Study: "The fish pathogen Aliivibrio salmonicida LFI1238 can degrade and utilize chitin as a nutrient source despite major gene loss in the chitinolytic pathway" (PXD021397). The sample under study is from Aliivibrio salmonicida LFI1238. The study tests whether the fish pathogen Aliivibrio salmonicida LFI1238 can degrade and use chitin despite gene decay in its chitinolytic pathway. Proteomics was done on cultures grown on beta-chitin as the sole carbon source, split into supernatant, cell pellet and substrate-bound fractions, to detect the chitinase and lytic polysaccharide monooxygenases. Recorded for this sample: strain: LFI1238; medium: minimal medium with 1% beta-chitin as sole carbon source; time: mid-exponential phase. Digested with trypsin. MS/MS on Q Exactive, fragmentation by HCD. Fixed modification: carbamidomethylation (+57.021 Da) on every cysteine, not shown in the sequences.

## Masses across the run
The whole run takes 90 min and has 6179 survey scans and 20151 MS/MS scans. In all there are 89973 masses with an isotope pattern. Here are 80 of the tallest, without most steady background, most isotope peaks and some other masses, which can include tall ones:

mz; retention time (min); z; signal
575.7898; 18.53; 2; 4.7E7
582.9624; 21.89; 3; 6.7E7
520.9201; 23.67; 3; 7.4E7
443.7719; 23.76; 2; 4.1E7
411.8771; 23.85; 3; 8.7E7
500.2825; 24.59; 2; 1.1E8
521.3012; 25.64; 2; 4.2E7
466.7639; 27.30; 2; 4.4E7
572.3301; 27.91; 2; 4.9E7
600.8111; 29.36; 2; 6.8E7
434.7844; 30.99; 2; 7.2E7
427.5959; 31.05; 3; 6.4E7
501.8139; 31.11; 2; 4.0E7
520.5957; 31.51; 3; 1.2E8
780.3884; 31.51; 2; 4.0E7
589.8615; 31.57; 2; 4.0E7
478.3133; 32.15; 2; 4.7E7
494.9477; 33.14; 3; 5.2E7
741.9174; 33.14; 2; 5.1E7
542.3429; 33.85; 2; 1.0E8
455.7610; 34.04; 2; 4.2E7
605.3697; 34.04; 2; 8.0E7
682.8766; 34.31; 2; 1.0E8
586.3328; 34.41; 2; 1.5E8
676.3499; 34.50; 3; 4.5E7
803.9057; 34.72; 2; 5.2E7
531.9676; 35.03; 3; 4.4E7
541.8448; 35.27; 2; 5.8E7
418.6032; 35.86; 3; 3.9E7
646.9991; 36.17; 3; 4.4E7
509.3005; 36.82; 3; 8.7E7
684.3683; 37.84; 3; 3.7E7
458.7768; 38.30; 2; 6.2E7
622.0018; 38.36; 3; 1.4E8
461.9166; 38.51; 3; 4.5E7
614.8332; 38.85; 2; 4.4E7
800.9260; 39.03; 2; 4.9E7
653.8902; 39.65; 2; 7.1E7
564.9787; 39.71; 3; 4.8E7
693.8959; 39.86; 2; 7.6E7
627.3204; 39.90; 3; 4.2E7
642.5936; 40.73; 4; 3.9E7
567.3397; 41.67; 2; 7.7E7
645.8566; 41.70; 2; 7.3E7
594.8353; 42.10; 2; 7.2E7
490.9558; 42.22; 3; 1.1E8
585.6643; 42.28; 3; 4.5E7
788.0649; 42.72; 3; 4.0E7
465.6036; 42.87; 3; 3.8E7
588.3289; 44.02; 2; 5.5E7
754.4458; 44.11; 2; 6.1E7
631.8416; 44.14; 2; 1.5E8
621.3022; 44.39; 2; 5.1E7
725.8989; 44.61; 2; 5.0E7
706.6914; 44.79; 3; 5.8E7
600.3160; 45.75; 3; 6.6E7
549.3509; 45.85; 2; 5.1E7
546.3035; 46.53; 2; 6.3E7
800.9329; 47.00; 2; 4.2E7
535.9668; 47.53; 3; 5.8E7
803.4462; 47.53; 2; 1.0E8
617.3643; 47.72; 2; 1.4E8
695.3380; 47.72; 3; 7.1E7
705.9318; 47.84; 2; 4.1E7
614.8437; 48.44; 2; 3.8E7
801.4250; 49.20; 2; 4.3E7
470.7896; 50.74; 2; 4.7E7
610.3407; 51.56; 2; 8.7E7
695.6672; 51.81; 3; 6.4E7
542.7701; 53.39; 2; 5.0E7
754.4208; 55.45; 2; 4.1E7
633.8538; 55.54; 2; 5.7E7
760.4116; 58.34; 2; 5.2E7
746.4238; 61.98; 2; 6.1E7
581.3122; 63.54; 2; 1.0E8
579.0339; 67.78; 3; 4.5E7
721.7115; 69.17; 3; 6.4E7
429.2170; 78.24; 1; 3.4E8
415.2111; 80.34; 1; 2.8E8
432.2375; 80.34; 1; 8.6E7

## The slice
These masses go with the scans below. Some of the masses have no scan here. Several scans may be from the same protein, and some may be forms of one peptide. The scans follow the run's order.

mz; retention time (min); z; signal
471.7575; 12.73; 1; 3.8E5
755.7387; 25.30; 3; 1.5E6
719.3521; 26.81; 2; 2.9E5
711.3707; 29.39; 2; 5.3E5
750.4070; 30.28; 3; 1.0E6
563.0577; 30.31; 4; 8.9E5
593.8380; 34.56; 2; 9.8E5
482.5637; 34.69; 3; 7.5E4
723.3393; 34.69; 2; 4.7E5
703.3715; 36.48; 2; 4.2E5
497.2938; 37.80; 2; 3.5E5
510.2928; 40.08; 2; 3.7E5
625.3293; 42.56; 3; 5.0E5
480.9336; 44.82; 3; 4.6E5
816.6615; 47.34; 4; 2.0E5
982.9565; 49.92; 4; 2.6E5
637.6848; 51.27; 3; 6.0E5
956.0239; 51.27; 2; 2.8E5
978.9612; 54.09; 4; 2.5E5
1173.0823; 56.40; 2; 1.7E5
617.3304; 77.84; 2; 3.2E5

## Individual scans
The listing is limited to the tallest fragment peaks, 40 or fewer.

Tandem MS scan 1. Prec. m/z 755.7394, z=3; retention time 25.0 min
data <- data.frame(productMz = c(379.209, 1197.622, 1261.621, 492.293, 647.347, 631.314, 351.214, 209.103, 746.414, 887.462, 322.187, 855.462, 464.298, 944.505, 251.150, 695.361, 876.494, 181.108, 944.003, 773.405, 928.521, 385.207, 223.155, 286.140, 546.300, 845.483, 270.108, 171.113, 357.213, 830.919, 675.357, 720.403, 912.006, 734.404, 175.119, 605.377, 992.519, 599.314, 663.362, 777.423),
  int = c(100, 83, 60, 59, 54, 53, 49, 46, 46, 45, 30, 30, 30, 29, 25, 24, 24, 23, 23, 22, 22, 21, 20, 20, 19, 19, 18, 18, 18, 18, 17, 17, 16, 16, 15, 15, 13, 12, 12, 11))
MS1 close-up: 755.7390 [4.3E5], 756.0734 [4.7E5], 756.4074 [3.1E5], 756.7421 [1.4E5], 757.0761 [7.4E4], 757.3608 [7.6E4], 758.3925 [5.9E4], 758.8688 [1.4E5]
Fragment assignments: 379.209 b4+; 1197.622 y12-CH4SO+; 1261.621 y12+; 492.293 b5+; 647.347 y6+; 631.314 y12++; 351.214 a4+; 209.103 int(AH); 746.414 y7+; 887.462 y17++; 322.187 int(AHI); 855.462 y17-CH4SO++; 464.298 a5+; 944.505 y18++ 13C; 251.150 int(HI); 695.361 y13++; 876.494 b9+; 181.108 int(AH-CO); 944.003 y18++; 773.405 y15++; 928.521 y9-CH4SO+; 385.207 int(LDGV); 223.155 int(HI-CO); 286.140 int(LDG); 546.300 y5+; 845.483 y8+; 270.108 int(PGD); 171.113 b2+; 830.919 y16++; 675.357 y19+++; 720.403 b7+; 912.006 y18-CH4SO++; 734.404 precursor-CH4SO+++; 175.119 y1+; 605.377 b6+; 992.519 y9+; 599.314 y12-CH4SO++; 663.362 y13-CH4SO++; 777.423 b8+
Hits:
* AVAHILDGVKPGDM[+15.9949]VVTSGQVR	high, 99%
Protein: Multidrug transporter, HlyD family (VSAL_I0090, B6EP36)

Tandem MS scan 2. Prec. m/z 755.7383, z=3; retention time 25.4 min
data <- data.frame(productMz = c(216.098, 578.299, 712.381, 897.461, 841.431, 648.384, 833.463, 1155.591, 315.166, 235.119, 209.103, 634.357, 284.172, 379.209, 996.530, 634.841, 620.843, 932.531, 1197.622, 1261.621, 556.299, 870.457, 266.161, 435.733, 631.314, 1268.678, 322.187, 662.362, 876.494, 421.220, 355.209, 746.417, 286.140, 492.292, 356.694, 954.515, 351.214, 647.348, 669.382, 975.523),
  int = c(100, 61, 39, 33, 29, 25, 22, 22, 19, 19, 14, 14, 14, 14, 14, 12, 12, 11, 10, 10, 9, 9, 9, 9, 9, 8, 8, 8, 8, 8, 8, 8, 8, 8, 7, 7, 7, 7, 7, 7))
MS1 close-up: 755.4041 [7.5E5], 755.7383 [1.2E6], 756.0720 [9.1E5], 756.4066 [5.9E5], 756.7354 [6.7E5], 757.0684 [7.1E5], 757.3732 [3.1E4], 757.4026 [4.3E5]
Same precursor as scan 1 and at about the same time. Recurring here: scan 1's b4+, b5+, b9+, y6+, y7+, y12+ and y12++.
Fragment assignments: 379.209 b4+; 1197.622 y12-CH4SO+; 1261.621 y12+; 631.314 y12++; 876.494 b9+; 746.417 y7+; 492.292 b5+; 351.214 a4+; 647.348 y6+
Hits:
* AVAHILDGVKPGDM[+15.9949]VVTSGQVR	fairly high, 90%
Protein: Multidrug transporter, HlyD family (VSAL_I0090, B6EP36)
Further peaks fit a co-eluting peptide: TNVPHIHAIGDIVGQPM[+15.9949]LAHK (3+), giving 216.098 b2+; 284.172 y2+; 315.166 b3+; 355.209 y3+; 662.362 b6+; 712.381 y6+; 870.457 b8+; 897.461 y8+; 996.530 y9+; 1155.591 b11+; 1268.678 b12+

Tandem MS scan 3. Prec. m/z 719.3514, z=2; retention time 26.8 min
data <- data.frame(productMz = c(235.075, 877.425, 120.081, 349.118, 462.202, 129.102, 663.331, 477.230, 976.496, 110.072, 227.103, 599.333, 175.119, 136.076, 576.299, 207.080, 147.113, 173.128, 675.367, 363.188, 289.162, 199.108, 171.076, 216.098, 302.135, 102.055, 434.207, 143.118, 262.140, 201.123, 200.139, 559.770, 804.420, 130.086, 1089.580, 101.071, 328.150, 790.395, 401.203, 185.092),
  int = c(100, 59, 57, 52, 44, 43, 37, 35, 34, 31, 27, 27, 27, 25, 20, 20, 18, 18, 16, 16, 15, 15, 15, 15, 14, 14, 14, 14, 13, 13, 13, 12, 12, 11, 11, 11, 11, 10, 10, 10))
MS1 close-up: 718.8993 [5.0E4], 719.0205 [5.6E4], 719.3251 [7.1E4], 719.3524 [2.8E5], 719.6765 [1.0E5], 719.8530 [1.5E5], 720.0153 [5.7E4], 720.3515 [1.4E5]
Fragment assignments: 235.075 b2+; 877.425 y8+; 349.118 b3+; 462.202 b4+; 129.102 y1-H2O+; 477.230 y4+; 976.496 y9+; 576.299 y5+; 207.080 a2+; 147.113 y1+; 675.367 y6+; 363.188 y3+; 171.076 b2-CH4SO+; 216.098 int(NT); 302.135 int(VSD); 434.207 a4+; 262.140 y2+; 130.086 y1-NH3+; 1089.580 y10+; 790.395 y7+; 401.203 int(VSDV)
Hits:
* M[+15.9949]SNLVSDVVNTDK	high, 99%
Protein: Ribosome-binding factor A (rbfA, B6ENE3)

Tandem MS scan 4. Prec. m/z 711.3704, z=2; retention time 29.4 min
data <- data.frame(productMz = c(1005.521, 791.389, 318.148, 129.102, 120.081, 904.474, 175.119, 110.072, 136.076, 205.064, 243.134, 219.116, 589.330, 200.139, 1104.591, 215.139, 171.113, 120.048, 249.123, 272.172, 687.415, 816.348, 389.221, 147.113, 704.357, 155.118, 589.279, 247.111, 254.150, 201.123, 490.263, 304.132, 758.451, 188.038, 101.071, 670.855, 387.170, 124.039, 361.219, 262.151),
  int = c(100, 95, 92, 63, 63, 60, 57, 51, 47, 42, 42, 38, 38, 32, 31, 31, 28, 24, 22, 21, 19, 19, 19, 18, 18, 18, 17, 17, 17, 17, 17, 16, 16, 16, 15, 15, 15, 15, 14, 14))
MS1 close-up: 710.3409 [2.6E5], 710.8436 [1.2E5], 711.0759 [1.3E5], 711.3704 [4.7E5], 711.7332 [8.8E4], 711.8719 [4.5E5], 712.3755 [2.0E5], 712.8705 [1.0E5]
Fragment assignments: 1005.521 y9+; 791.389 y7+; 318.148 b3+; 904.474 y8+; 175.119 y1+; 205.064 int(GM[+15.9949]); 219.116 int(M[+15.9949]V-CO); 589.330 y5+; 1104.591 y10+; 215.139 int(TI); 171.113 b2+; 704.357 y6+; 247.111 int(M[+15.9949]V); 254.150 b3-CH4SO+; 201.123 int(VT); 490.263 y4+; 304.132 int(GM[+15.9949]V); 361.219 y3+; 262.151 y2+
Hits:
* IGM[+15.9949]VTISDVEVSR	high, 99%
Protein: Ribosome-binding factor A (rbfA, B6ENE3)

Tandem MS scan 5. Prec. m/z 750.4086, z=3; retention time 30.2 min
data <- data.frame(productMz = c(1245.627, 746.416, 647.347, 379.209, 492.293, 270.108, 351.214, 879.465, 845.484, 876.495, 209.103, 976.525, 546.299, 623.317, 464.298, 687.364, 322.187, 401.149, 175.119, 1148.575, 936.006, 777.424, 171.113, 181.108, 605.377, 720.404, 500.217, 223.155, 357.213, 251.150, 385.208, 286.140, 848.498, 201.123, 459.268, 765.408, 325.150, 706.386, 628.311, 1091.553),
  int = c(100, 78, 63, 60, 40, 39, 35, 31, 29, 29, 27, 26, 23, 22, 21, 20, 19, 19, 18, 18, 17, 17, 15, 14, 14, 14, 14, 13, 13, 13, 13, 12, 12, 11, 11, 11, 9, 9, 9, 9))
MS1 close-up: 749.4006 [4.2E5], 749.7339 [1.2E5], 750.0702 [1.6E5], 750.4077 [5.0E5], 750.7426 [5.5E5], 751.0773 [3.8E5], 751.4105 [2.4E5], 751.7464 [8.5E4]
Compared with scan 2, the neutral mass is about 15.99 Da lighter. Shared peaks include scan 2's b4+, b5+, b9+, y6+ and y7+. Moved by the same mass, divided by the ion's charge: scan 2's y12+ to 1245.627, y12++ to 623.317.
Fragment assignments: 1245.627 y12+; 746.416 y7+; 647.347 y6+; 379.209 b4+; 492.293 b5+; 270.108 int(PGD); 351.214 a4+; 879.465 y17++; 845.484 y8+; 876.495 b9+; 209.103 int(AH); 976.525 y9+; 546.299 y5+; 623.317 y12++; 464.298 a5+; 687.364 y13++; 322.187 int(AHI); 401.149 int(PGDM); 175.119 y1+; 1148.575 y11+; 936.006 y18++; 777.424 b8+; 171.113 b2+; 181.108 int(AH-CO); 605.377 b6+; 720.404 b7+; 500.217 int(PGDMV); 223.155 int(HI-CO); 251.150 int(HI); 385.208 int(LDGV); 286.140 int(LDG); 848.498 a9+; 201.123 int(VT); 459.268 y4+; 765.408 y15++; 1091.553 y10+
Hits:
* AVAHILDGVKPGDMVVTSGQVR	high, 99%
Protein: Multidrug transporter, HlyD family (VSAL_I0090, B6EP36)

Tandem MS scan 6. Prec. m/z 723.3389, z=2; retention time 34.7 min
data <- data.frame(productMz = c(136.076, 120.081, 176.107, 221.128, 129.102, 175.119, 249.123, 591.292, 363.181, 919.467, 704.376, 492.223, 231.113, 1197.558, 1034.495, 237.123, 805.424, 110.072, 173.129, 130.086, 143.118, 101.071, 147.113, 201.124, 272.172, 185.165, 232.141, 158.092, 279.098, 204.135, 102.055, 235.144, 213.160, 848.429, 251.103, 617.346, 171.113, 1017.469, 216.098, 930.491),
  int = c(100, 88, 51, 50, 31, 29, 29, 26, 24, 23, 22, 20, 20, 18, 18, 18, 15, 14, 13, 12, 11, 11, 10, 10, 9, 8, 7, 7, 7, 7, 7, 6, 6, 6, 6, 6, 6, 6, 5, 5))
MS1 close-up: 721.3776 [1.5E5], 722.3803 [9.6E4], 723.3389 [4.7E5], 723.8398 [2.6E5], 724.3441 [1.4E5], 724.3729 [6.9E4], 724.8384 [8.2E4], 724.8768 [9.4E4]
Fragment assignments: 136.076 imm Y; 120.081 imm F; 221.128 a2+; 175.119 y1+; 249.123 b2+; 591.292 y5+; 363.181 y3+; 919.467 y8+; 704.376 y6+; 492.223 y4+; 231.113 b2-H2O+; 1197.558 y10+; 1034.495 y9+; 805.424 y7+; 185.165 int(LV-CO); 158.092 y1-NH3+; 279.098 int(YD); 102.055 imm E; 213.160 int(LV); 251.103 int(YD-CO); 1017.469 y9-NH3+; 216.098 int(NT)
Hits:
* FTYDNTLVEGMR	high, 99%
Protein: Ribosome-binding factor A (rbfA, B6ENE3)

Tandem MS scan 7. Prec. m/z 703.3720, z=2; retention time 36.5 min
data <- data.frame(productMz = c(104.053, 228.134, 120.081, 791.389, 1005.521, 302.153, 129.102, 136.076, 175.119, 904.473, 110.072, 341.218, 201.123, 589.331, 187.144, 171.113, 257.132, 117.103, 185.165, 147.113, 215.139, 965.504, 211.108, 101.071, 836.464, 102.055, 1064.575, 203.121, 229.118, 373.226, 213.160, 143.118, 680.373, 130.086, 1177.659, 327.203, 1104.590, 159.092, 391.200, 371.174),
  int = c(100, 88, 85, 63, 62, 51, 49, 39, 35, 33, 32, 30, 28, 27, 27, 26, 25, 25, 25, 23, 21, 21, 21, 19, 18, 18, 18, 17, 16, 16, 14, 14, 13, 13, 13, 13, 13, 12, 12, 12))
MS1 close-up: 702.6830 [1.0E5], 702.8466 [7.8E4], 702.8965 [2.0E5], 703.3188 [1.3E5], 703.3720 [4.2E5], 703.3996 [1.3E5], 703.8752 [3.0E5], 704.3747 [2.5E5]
Compared with scan 4, this peptide measures about 16.00 Da lighter. Shared peaks include that scan's b2+, y1+, y5+, y7+, y8+, y9+ and y10+. Moved by the same mass: that scan's b3+ to 302.153.
Fragment assignments: 104.053 imm M; 791.389 y7+; 1005.521 y9+; 302.153 b3+; 175.119 y1+; 904.473 y8+; 589.331 y5+; 171.113 b2+; 102.055 imm E; 143.118 a2+; 1104.590 y10+
Hits:
* IGMVTISDVEVSR	high, 99%
Protein: Ribosome-binding factor A (rbfA, B6ENE3)
Further peaks fit a co-eluting peptide: VQLVEGVALASYR (2+), giving 228.134 b2+; 341.218 b3+; 680.373 y6+; 836.464 y8+; 965.504 y9+; 1064.575 y10+; 1177.659 y11+

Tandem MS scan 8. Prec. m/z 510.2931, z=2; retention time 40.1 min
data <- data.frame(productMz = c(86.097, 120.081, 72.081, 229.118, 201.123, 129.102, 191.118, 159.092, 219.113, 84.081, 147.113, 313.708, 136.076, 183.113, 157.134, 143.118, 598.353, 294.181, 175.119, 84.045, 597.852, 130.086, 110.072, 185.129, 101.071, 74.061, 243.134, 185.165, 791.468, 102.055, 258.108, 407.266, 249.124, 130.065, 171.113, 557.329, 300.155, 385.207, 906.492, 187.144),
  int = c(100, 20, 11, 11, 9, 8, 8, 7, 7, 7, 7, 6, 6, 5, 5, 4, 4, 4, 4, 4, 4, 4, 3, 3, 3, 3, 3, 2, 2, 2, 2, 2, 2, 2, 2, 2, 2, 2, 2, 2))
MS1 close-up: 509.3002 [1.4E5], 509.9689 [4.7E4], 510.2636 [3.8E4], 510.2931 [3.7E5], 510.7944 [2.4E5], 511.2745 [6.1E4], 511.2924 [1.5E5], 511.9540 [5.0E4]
Fragment assignments: 86.097 imm L/I; 120.081 imm F; 229.118 b2+; 201.123 a2+; 129.102 y1-H2O+; 84.081 imm K-NH3; 147.113 y1+; 157.134 int(AI-CO); 294.181 y2+; 84.045 imm E-H2O; 130.086 y1-NH3+; 185.129 int(AI); 243.134 int(IE); 791.468 y7+; 102.055 imm E; 258.108 int(DAA); 407.266 y3+; 300.155 b3+; 385.207 int(AAIE); 906.492 y8+
Hits:
* IDAAIELFK	high, 99%
Protein: Vancomycin resistance protein SanA (sanA, B6EK09)

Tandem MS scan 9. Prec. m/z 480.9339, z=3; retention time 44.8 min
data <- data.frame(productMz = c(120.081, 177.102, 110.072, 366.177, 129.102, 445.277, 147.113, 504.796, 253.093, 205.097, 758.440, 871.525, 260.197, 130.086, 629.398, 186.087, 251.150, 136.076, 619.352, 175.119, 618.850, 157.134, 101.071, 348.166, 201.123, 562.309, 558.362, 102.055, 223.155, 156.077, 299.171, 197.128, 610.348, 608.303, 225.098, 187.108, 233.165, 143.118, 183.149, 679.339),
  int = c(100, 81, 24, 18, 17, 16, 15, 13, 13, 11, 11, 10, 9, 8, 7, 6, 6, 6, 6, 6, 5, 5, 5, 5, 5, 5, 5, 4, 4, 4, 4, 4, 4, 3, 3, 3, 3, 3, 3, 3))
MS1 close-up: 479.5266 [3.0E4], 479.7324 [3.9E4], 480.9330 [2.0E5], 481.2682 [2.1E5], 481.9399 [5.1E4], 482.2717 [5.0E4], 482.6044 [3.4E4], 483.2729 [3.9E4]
Fragment assignments: 120.081 imm F; 177.102 a2+; 110.072 imm H; 366.177 int(LDH); 129.102 y1-H2O+; 445.277 y4+; 147.113 y1+; 504.796 y9++; 253.093 int(DH); 205.097 b2+; 758.440 y7+; 871.525 y8+; 260.197 y2+; 130.086 y1-NH3+; 629.398 y6+; 186.087 int(GQ); 251.150 int(HL); 619.352 y11++ 13C; 618.850 y11++; 101.071 imm Q; 562.309 y10++; 558.362 y5+; 102.055 imm E; 223.155 int(HL-CO); 299.171 int(IGQ); 225.098 int(DH-CO)
Hits:
* GFLDHLEAIGQLK	high, 99%
Protein: 3-octaprenyl-4-hydroxybenzoate carboxy-lyase (ubiD, B6EPA8)

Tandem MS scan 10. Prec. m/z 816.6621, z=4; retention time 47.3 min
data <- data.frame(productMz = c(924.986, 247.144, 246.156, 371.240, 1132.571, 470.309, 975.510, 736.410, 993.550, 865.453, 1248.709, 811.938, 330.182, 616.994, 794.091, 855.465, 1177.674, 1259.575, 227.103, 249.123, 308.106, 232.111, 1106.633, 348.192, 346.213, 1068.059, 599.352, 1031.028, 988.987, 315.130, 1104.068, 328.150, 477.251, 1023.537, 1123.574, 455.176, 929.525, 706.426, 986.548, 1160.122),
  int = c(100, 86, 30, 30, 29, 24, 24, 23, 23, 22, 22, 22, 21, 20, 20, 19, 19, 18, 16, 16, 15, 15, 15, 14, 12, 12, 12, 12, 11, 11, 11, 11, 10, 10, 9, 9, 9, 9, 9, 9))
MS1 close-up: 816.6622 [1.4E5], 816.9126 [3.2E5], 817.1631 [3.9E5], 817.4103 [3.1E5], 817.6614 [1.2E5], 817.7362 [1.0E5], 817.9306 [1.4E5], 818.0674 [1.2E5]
Fragment assignments: 924.986 y16++; 247.144 b2+; 371.240 y3+; 1132.571 y20++; 470.309 y4+; 975.510 y17++; 736.410 y6+; 993.550 y8+; 865.453 y7+; 1248.709 y11+; 811.938 y14++; 330.182 int(FVT-H2O); 616.994 y16+++; 1177.674 y10+; 227.103 int(PE); 249.123 int(TF); 308.106 int(FC); 1106.633 y9+; 348.192 int(FVT); 346.213 b3+; 599.352 y5+; 1031.028 y18-NH3++; 315.130 int(GEQ); 1104.068 y19++; 328.150 int(TPE); 1123.574 y20-H2O++; 455.176 int(FFC)
Hits:
* VFVTFFCVGEQTPETCLAALKEHEVPVR	high, 99%
Protein: Ribosome-binding factor A (rbfA, B6ENE3)

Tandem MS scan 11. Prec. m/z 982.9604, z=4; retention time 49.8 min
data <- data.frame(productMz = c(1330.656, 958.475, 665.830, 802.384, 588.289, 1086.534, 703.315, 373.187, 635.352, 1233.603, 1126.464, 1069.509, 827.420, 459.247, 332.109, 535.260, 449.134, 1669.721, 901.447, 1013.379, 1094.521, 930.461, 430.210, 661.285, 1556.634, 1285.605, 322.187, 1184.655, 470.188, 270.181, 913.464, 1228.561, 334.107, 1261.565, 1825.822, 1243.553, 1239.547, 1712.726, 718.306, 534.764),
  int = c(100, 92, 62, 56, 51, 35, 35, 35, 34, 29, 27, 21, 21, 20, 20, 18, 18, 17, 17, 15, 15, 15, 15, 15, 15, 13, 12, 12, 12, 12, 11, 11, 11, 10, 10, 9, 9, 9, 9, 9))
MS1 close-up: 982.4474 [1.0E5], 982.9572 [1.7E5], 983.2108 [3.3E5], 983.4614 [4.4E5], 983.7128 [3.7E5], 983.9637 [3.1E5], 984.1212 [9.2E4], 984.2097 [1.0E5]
Fragment assignments: 1330.656 y11+; 958.475 y8+; 665.830 y11++; 802.384 y6+; 588.289 y4+; 1086.534 y9+; 703.315 y5+; 373.187 int(PFQ); 1233.603 y10+; 1069.509 y9-NH3+; 459.247 y3+; 332.109 int(SED); 535.260 y9-NH3++; 449.134 int(GM[+15.9949]ED); 901.447 y7+; 930.461 b9+; 430.210 int(PFQG); 661.285 b6+; 322.187 y2+; 270.181 b3+; 1228.561 y21++; 334.107 int(GM[+15.9949]E); 1261.565 b12+; 1243.553 b23++; 534.764 y9-H2O++
Hits:
* LVGM[+15.9949]EDLGVSEDVITTEEHADDNIPFQGVVDEHFR	high, 99%
Protein: RNA polymerase sigma factor FliA (fliA, B6EJC0)

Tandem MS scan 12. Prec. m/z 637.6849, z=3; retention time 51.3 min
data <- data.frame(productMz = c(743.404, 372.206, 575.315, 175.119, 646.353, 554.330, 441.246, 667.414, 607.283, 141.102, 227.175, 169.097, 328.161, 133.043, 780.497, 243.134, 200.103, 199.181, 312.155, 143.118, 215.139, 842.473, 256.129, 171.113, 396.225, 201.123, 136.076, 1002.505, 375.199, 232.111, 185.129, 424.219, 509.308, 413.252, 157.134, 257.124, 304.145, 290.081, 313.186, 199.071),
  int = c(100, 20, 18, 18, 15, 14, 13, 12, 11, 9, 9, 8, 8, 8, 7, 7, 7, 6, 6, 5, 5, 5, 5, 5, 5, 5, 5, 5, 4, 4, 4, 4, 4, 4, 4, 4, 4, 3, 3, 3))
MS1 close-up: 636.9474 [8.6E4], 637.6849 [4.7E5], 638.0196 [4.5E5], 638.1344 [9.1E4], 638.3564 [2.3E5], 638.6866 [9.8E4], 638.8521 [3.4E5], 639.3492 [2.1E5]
Fragment assignments: 743.404 y7+; 372.206 y7++; 575.315 y5+; 175.119 y1+; 646.353 y6+; 554.330 b6+; 441.246 b5+; 667.414 b7+; 141.102 int(PA-CO); 227.175 int(II); 169.097 int(PA); 328.161 b4+; 133.043 imm C(cam); 780.497 b8+; 243.134 int(LE); 200.103 b3+; 199.181 int(II-CO); 215.139 int(LE-CO); 842.473 y8+; 256.129 int(PAS); 201.123 int(SL); 1002.505 y9+; 375.199 y3+; 185.129 int(LA); 424.219 b5-NH3+; 413.252 a5+; 157.134 int(LA-CO); 257.124 int(GAQ); 290.081 int(EC); 313.186 int(AQI)
Hits:
* AGAQIILLECVPASLAER	high, 99%
Protein: 3-methyl-2-oxobutanoate hydroxymethyltransferase (panB, B6ELE1)

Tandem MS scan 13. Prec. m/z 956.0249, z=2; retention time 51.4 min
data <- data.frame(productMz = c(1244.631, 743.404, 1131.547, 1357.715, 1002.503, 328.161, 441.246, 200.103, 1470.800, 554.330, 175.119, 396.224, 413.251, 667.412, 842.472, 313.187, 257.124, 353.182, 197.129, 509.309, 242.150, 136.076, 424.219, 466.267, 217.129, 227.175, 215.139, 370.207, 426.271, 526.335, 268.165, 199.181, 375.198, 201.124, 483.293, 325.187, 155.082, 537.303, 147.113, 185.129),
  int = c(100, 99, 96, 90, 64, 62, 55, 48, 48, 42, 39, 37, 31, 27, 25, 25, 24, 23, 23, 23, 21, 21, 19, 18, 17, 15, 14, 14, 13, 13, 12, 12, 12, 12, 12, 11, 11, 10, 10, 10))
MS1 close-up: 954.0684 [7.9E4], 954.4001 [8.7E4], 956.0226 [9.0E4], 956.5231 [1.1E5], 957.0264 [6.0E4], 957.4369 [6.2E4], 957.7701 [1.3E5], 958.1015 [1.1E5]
The same neutral mass as scan 12, in a different charge state and at about the same time. Recurring here: scan 12's b5+, b6+, b7+, y1+, y3+, y7+, y8+ and y9+.
Fragment assignments: 1244.631 y11+; 743.404 y7+; 1131.547 y10+; 1357.715 y12+; 1002.503 y9+; 328.161 b4+; 441.246 b5+; 200.103 b3+; 1470.800 y13+; 554.330 b6+; 175.119 y1+; 413.251 a5+; 667.412 b7+; 842.472 y8+; 313.187 int(AQI); 257.124 int(GAQ); 197.129 int(VP); 242.150 int(QI); 424.219 b5-NH3+; 227.175 int(II); 370.207 int(GAQI); 426.271 int(AQII); 526.335 a6+; 268.165 int(VPA); 199.181 int(II-CO); 375.198 y3+; 201.124 int(SL); 537.303 b6-NH3+; 185.129 int(LA)
Hits:
* AGAQIILLECVPASLAER	high, 99%
Protein: 3-methyl-2-oxobutanoate hydroxymethyltransferase (panB, B6ELE1)

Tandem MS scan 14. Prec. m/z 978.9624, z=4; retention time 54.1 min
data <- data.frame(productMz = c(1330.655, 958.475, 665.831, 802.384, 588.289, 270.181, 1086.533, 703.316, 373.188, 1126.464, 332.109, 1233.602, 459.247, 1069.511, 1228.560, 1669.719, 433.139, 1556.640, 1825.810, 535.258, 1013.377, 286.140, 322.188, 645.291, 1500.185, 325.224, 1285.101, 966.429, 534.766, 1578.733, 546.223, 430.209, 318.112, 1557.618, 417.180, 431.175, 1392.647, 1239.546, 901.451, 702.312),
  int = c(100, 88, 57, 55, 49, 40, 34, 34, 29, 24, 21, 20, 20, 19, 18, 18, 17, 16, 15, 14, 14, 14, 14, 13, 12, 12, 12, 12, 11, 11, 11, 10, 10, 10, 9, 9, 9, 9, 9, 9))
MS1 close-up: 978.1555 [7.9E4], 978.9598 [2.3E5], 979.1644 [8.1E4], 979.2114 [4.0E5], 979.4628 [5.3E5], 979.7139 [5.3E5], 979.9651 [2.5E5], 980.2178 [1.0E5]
Against scan 11, the neutral mass is about 15.99 Da lighter. The peaks in common include that scan's y6+, y7+, y8+, y9+, y10+, y11+, y11++ and y21++. Shifted by that mass: scan 11's b6+ to 645.291.
Fragment assignments: 1330.655 y11+; 958.475 y8+; 665.831 y11++; 802.384 y6+; 588.289 y4+; 270.181 b3+; 1086.533 y9+; 703.316 y5+; 373.188 int(PFQ); 332.109 int(SED); 1233.602 y10+; 459.247 y3+; 1069.511 y9-NH3+; 1228.560 y21++; 433.139 int(GMED); 535.258 y9-NH3++; 286.140 int(DLG); 322.188 y2+; 645.291 b6+; 1500.185 y26++; 1285.101 y22++; 534.766 y9-H2O++; 430.209 int(PFQG); 318.112 int(GME); 417.180 int(VGME); 431.175 int(VSED); 901.451 y7+
Hits:
* LVGMEDLGVSEDVITTEEHADDNIPFQGVVDEHFR	fairly high, 90%
Protein: RNA polymerase sigma factor FliA (fliA, B6EJC0)

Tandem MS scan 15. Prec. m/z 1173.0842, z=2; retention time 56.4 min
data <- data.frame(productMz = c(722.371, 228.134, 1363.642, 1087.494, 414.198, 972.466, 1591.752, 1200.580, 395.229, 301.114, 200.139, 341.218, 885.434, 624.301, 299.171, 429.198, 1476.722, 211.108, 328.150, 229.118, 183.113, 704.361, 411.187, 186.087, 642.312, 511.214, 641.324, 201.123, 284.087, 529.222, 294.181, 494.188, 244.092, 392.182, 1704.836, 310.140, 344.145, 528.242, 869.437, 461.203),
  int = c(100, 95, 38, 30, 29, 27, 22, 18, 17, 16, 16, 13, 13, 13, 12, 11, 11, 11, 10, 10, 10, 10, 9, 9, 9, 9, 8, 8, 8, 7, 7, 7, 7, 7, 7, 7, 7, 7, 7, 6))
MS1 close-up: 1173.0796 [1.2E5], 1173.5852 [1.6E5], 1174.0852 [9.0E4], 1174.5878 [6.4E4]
Fragment assignments: 722.371 y6+; 228.134 b2+; 1363.642 y11+; 1087.494 y9+; 414.198 int(IGQD); 972.466 y8+; 1591.752 y13+; 1200.580 y10+; 395.229 y3+; 301.114 int(GQD); 200.139 a2+; 341.218 b3+; 885.434 y7+; 624.301 b6-NH3+; 299.171 int(IGQ); 429.198 int(PTET); 1476.722 y12+; 211.108 b2-NH3+; 328.150 int(PTE); 229.118 int(DI); 704.361 y6-H2O+; 186.087 int(GQ); 641.324 b6+; 201.123 int(DI-CO); 294.181 y2+; 244.092 int(QD); 392.182 int(DIY); 1704.836 y14+; 310.140 int(PTE-H2O); 344.145 int(DID); 869.437 b8+
Hits:
* INIGQDIDIYIDSYPTETFK	high, 99%
Protein: Multidrug transporter, HlyD family (VSAL_I0090, B6EP36)

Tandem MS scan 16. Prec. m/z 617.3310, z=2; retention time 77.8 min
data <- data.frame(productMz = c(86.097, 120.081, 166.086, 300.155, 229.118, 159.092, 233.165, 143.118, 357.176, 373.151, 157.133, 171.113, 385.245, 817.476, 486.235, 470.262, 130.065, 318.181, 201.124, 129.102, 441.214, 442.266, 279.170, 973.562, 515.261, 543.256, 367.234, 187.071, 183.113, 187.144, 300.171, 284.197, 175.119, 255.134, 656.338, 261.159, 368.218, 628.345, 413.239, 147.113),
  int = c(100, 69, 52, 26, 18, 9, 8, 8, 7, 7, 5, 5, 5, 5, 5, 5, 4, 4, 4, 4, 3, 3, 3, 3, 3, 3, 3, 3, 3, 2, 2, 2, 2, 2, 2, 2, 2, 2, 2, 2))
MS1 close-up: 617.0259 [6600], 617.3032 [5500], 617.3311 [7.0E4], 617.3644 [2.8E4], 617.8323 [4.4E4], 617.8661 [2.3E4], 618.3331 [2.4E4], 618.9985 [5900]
Fragment assignments: 86.097 imm L/I; 120.081 imm F; 166.086 y1+; 300.155 b3+; 229.118 b2+; 159.092 imm W; 143.118 int(LG-CO); 357.176 int(GELG); 373.151 int(WGE); 171.113 int(LG); 385.245 a4+; 486.235 int(DAIW); 318.181 y3-H2O+; 201.124 a2+; 279.170 y2+; 187.071 int(DA); 300.171 int(IW); 284.197 int(LGI); 656.338 b6+; 261.159 y2-H2O+; 628.345 a6+; 413.239 b4+
Hits:
* IDAIWGELGIF	fairly high, 95%
Protein: 3-octaprenyl-4-hydroxybenzoate carboxy-lyase (ubiD, B6EPA8)

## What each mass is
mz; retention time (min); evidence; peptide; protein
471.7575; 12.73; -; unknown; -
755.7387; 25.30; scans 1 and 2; AVAHILDGVKPGDM[+15.9949]VVTSGQVR; Multidrug transporter, HlyD family (B6EP36)
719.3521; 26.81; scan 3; M[+15.9949]SNLVSDVVNTDK; rbfA
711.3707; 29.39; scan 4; IGM[+15.9949]VTISDVEVSR; rbfA
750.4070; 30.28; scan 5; AVAHILDGVKPGDMVVTSGQVR; Multidrug transporter, HlyD family (B6EP36)
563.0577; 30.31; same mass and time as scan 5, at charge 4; AVAHILDGVKPGDMVVTSGQVR; Multidrug transporter, HlyD family (B6EP36)
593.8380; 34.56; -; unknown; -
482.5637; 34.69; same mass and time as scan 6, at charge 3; FTYDNTLVEGMR; rbfA
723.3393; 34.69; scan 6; FTYDNTLVEGMR; rbfA
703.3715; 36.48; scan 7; IGMVTISDVEVSR; rbfA
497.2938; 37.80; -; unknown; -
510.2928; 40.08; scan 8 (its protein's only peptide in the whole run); IDAAIELFK; sanA (rests on one peptide)
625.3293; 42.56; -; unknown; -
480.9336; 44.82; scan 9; GFLDHLEAIGQLK; ubiD
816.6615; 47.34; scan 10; VFVTFFCVGEQTPETCLAALKEHEVPVR; rbfA
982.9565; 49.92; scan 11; LVGM[+15.9949]EDLGVSEDVITTEEHADDNIPFQGVVDEHFR; fliA
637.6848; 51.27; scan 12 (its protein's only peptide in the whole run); AGAQIILLECVPASLAER; panB (rests on one peptide)
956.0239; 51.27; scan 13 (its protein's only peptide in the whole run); AGAQIILLECVPASLAER; panB (rests on one peptide)
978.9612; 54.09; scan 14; LVGMEDLGVSEDVITTEEHADDNIPFQGVVDEHFR; fliA
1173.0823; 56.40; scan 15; INIGQDIDIYIDSYPTETFK; Multidrug transporter, HlyD family (B6EP36)
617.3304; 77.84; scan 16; IDAIWGELGIF; ubiD

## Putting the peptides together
- Scans 1, 2, 5 and 15: 2 peptides of Multidrug transporter, HlyD family (VSAL_I0090, B6EP36). These scans cover residues 214-233 and 323-344 of its 368 residues.
- Scans 3, 4, 6, 7 and 10: 4 peptides of Ribosome-binding factor A (rbfA, B6ENE3). These scans cover residues 32-44, 51-78 and 95-119 of its 135 residues.
- Scans 9 and 16: 2 peptides of 3-octaprenyl-4-hydroxybenzoate carboxy-lyase (ubiD, B6EPA8). These scans cover residues 8-20 and 603-613 of its 613 residues.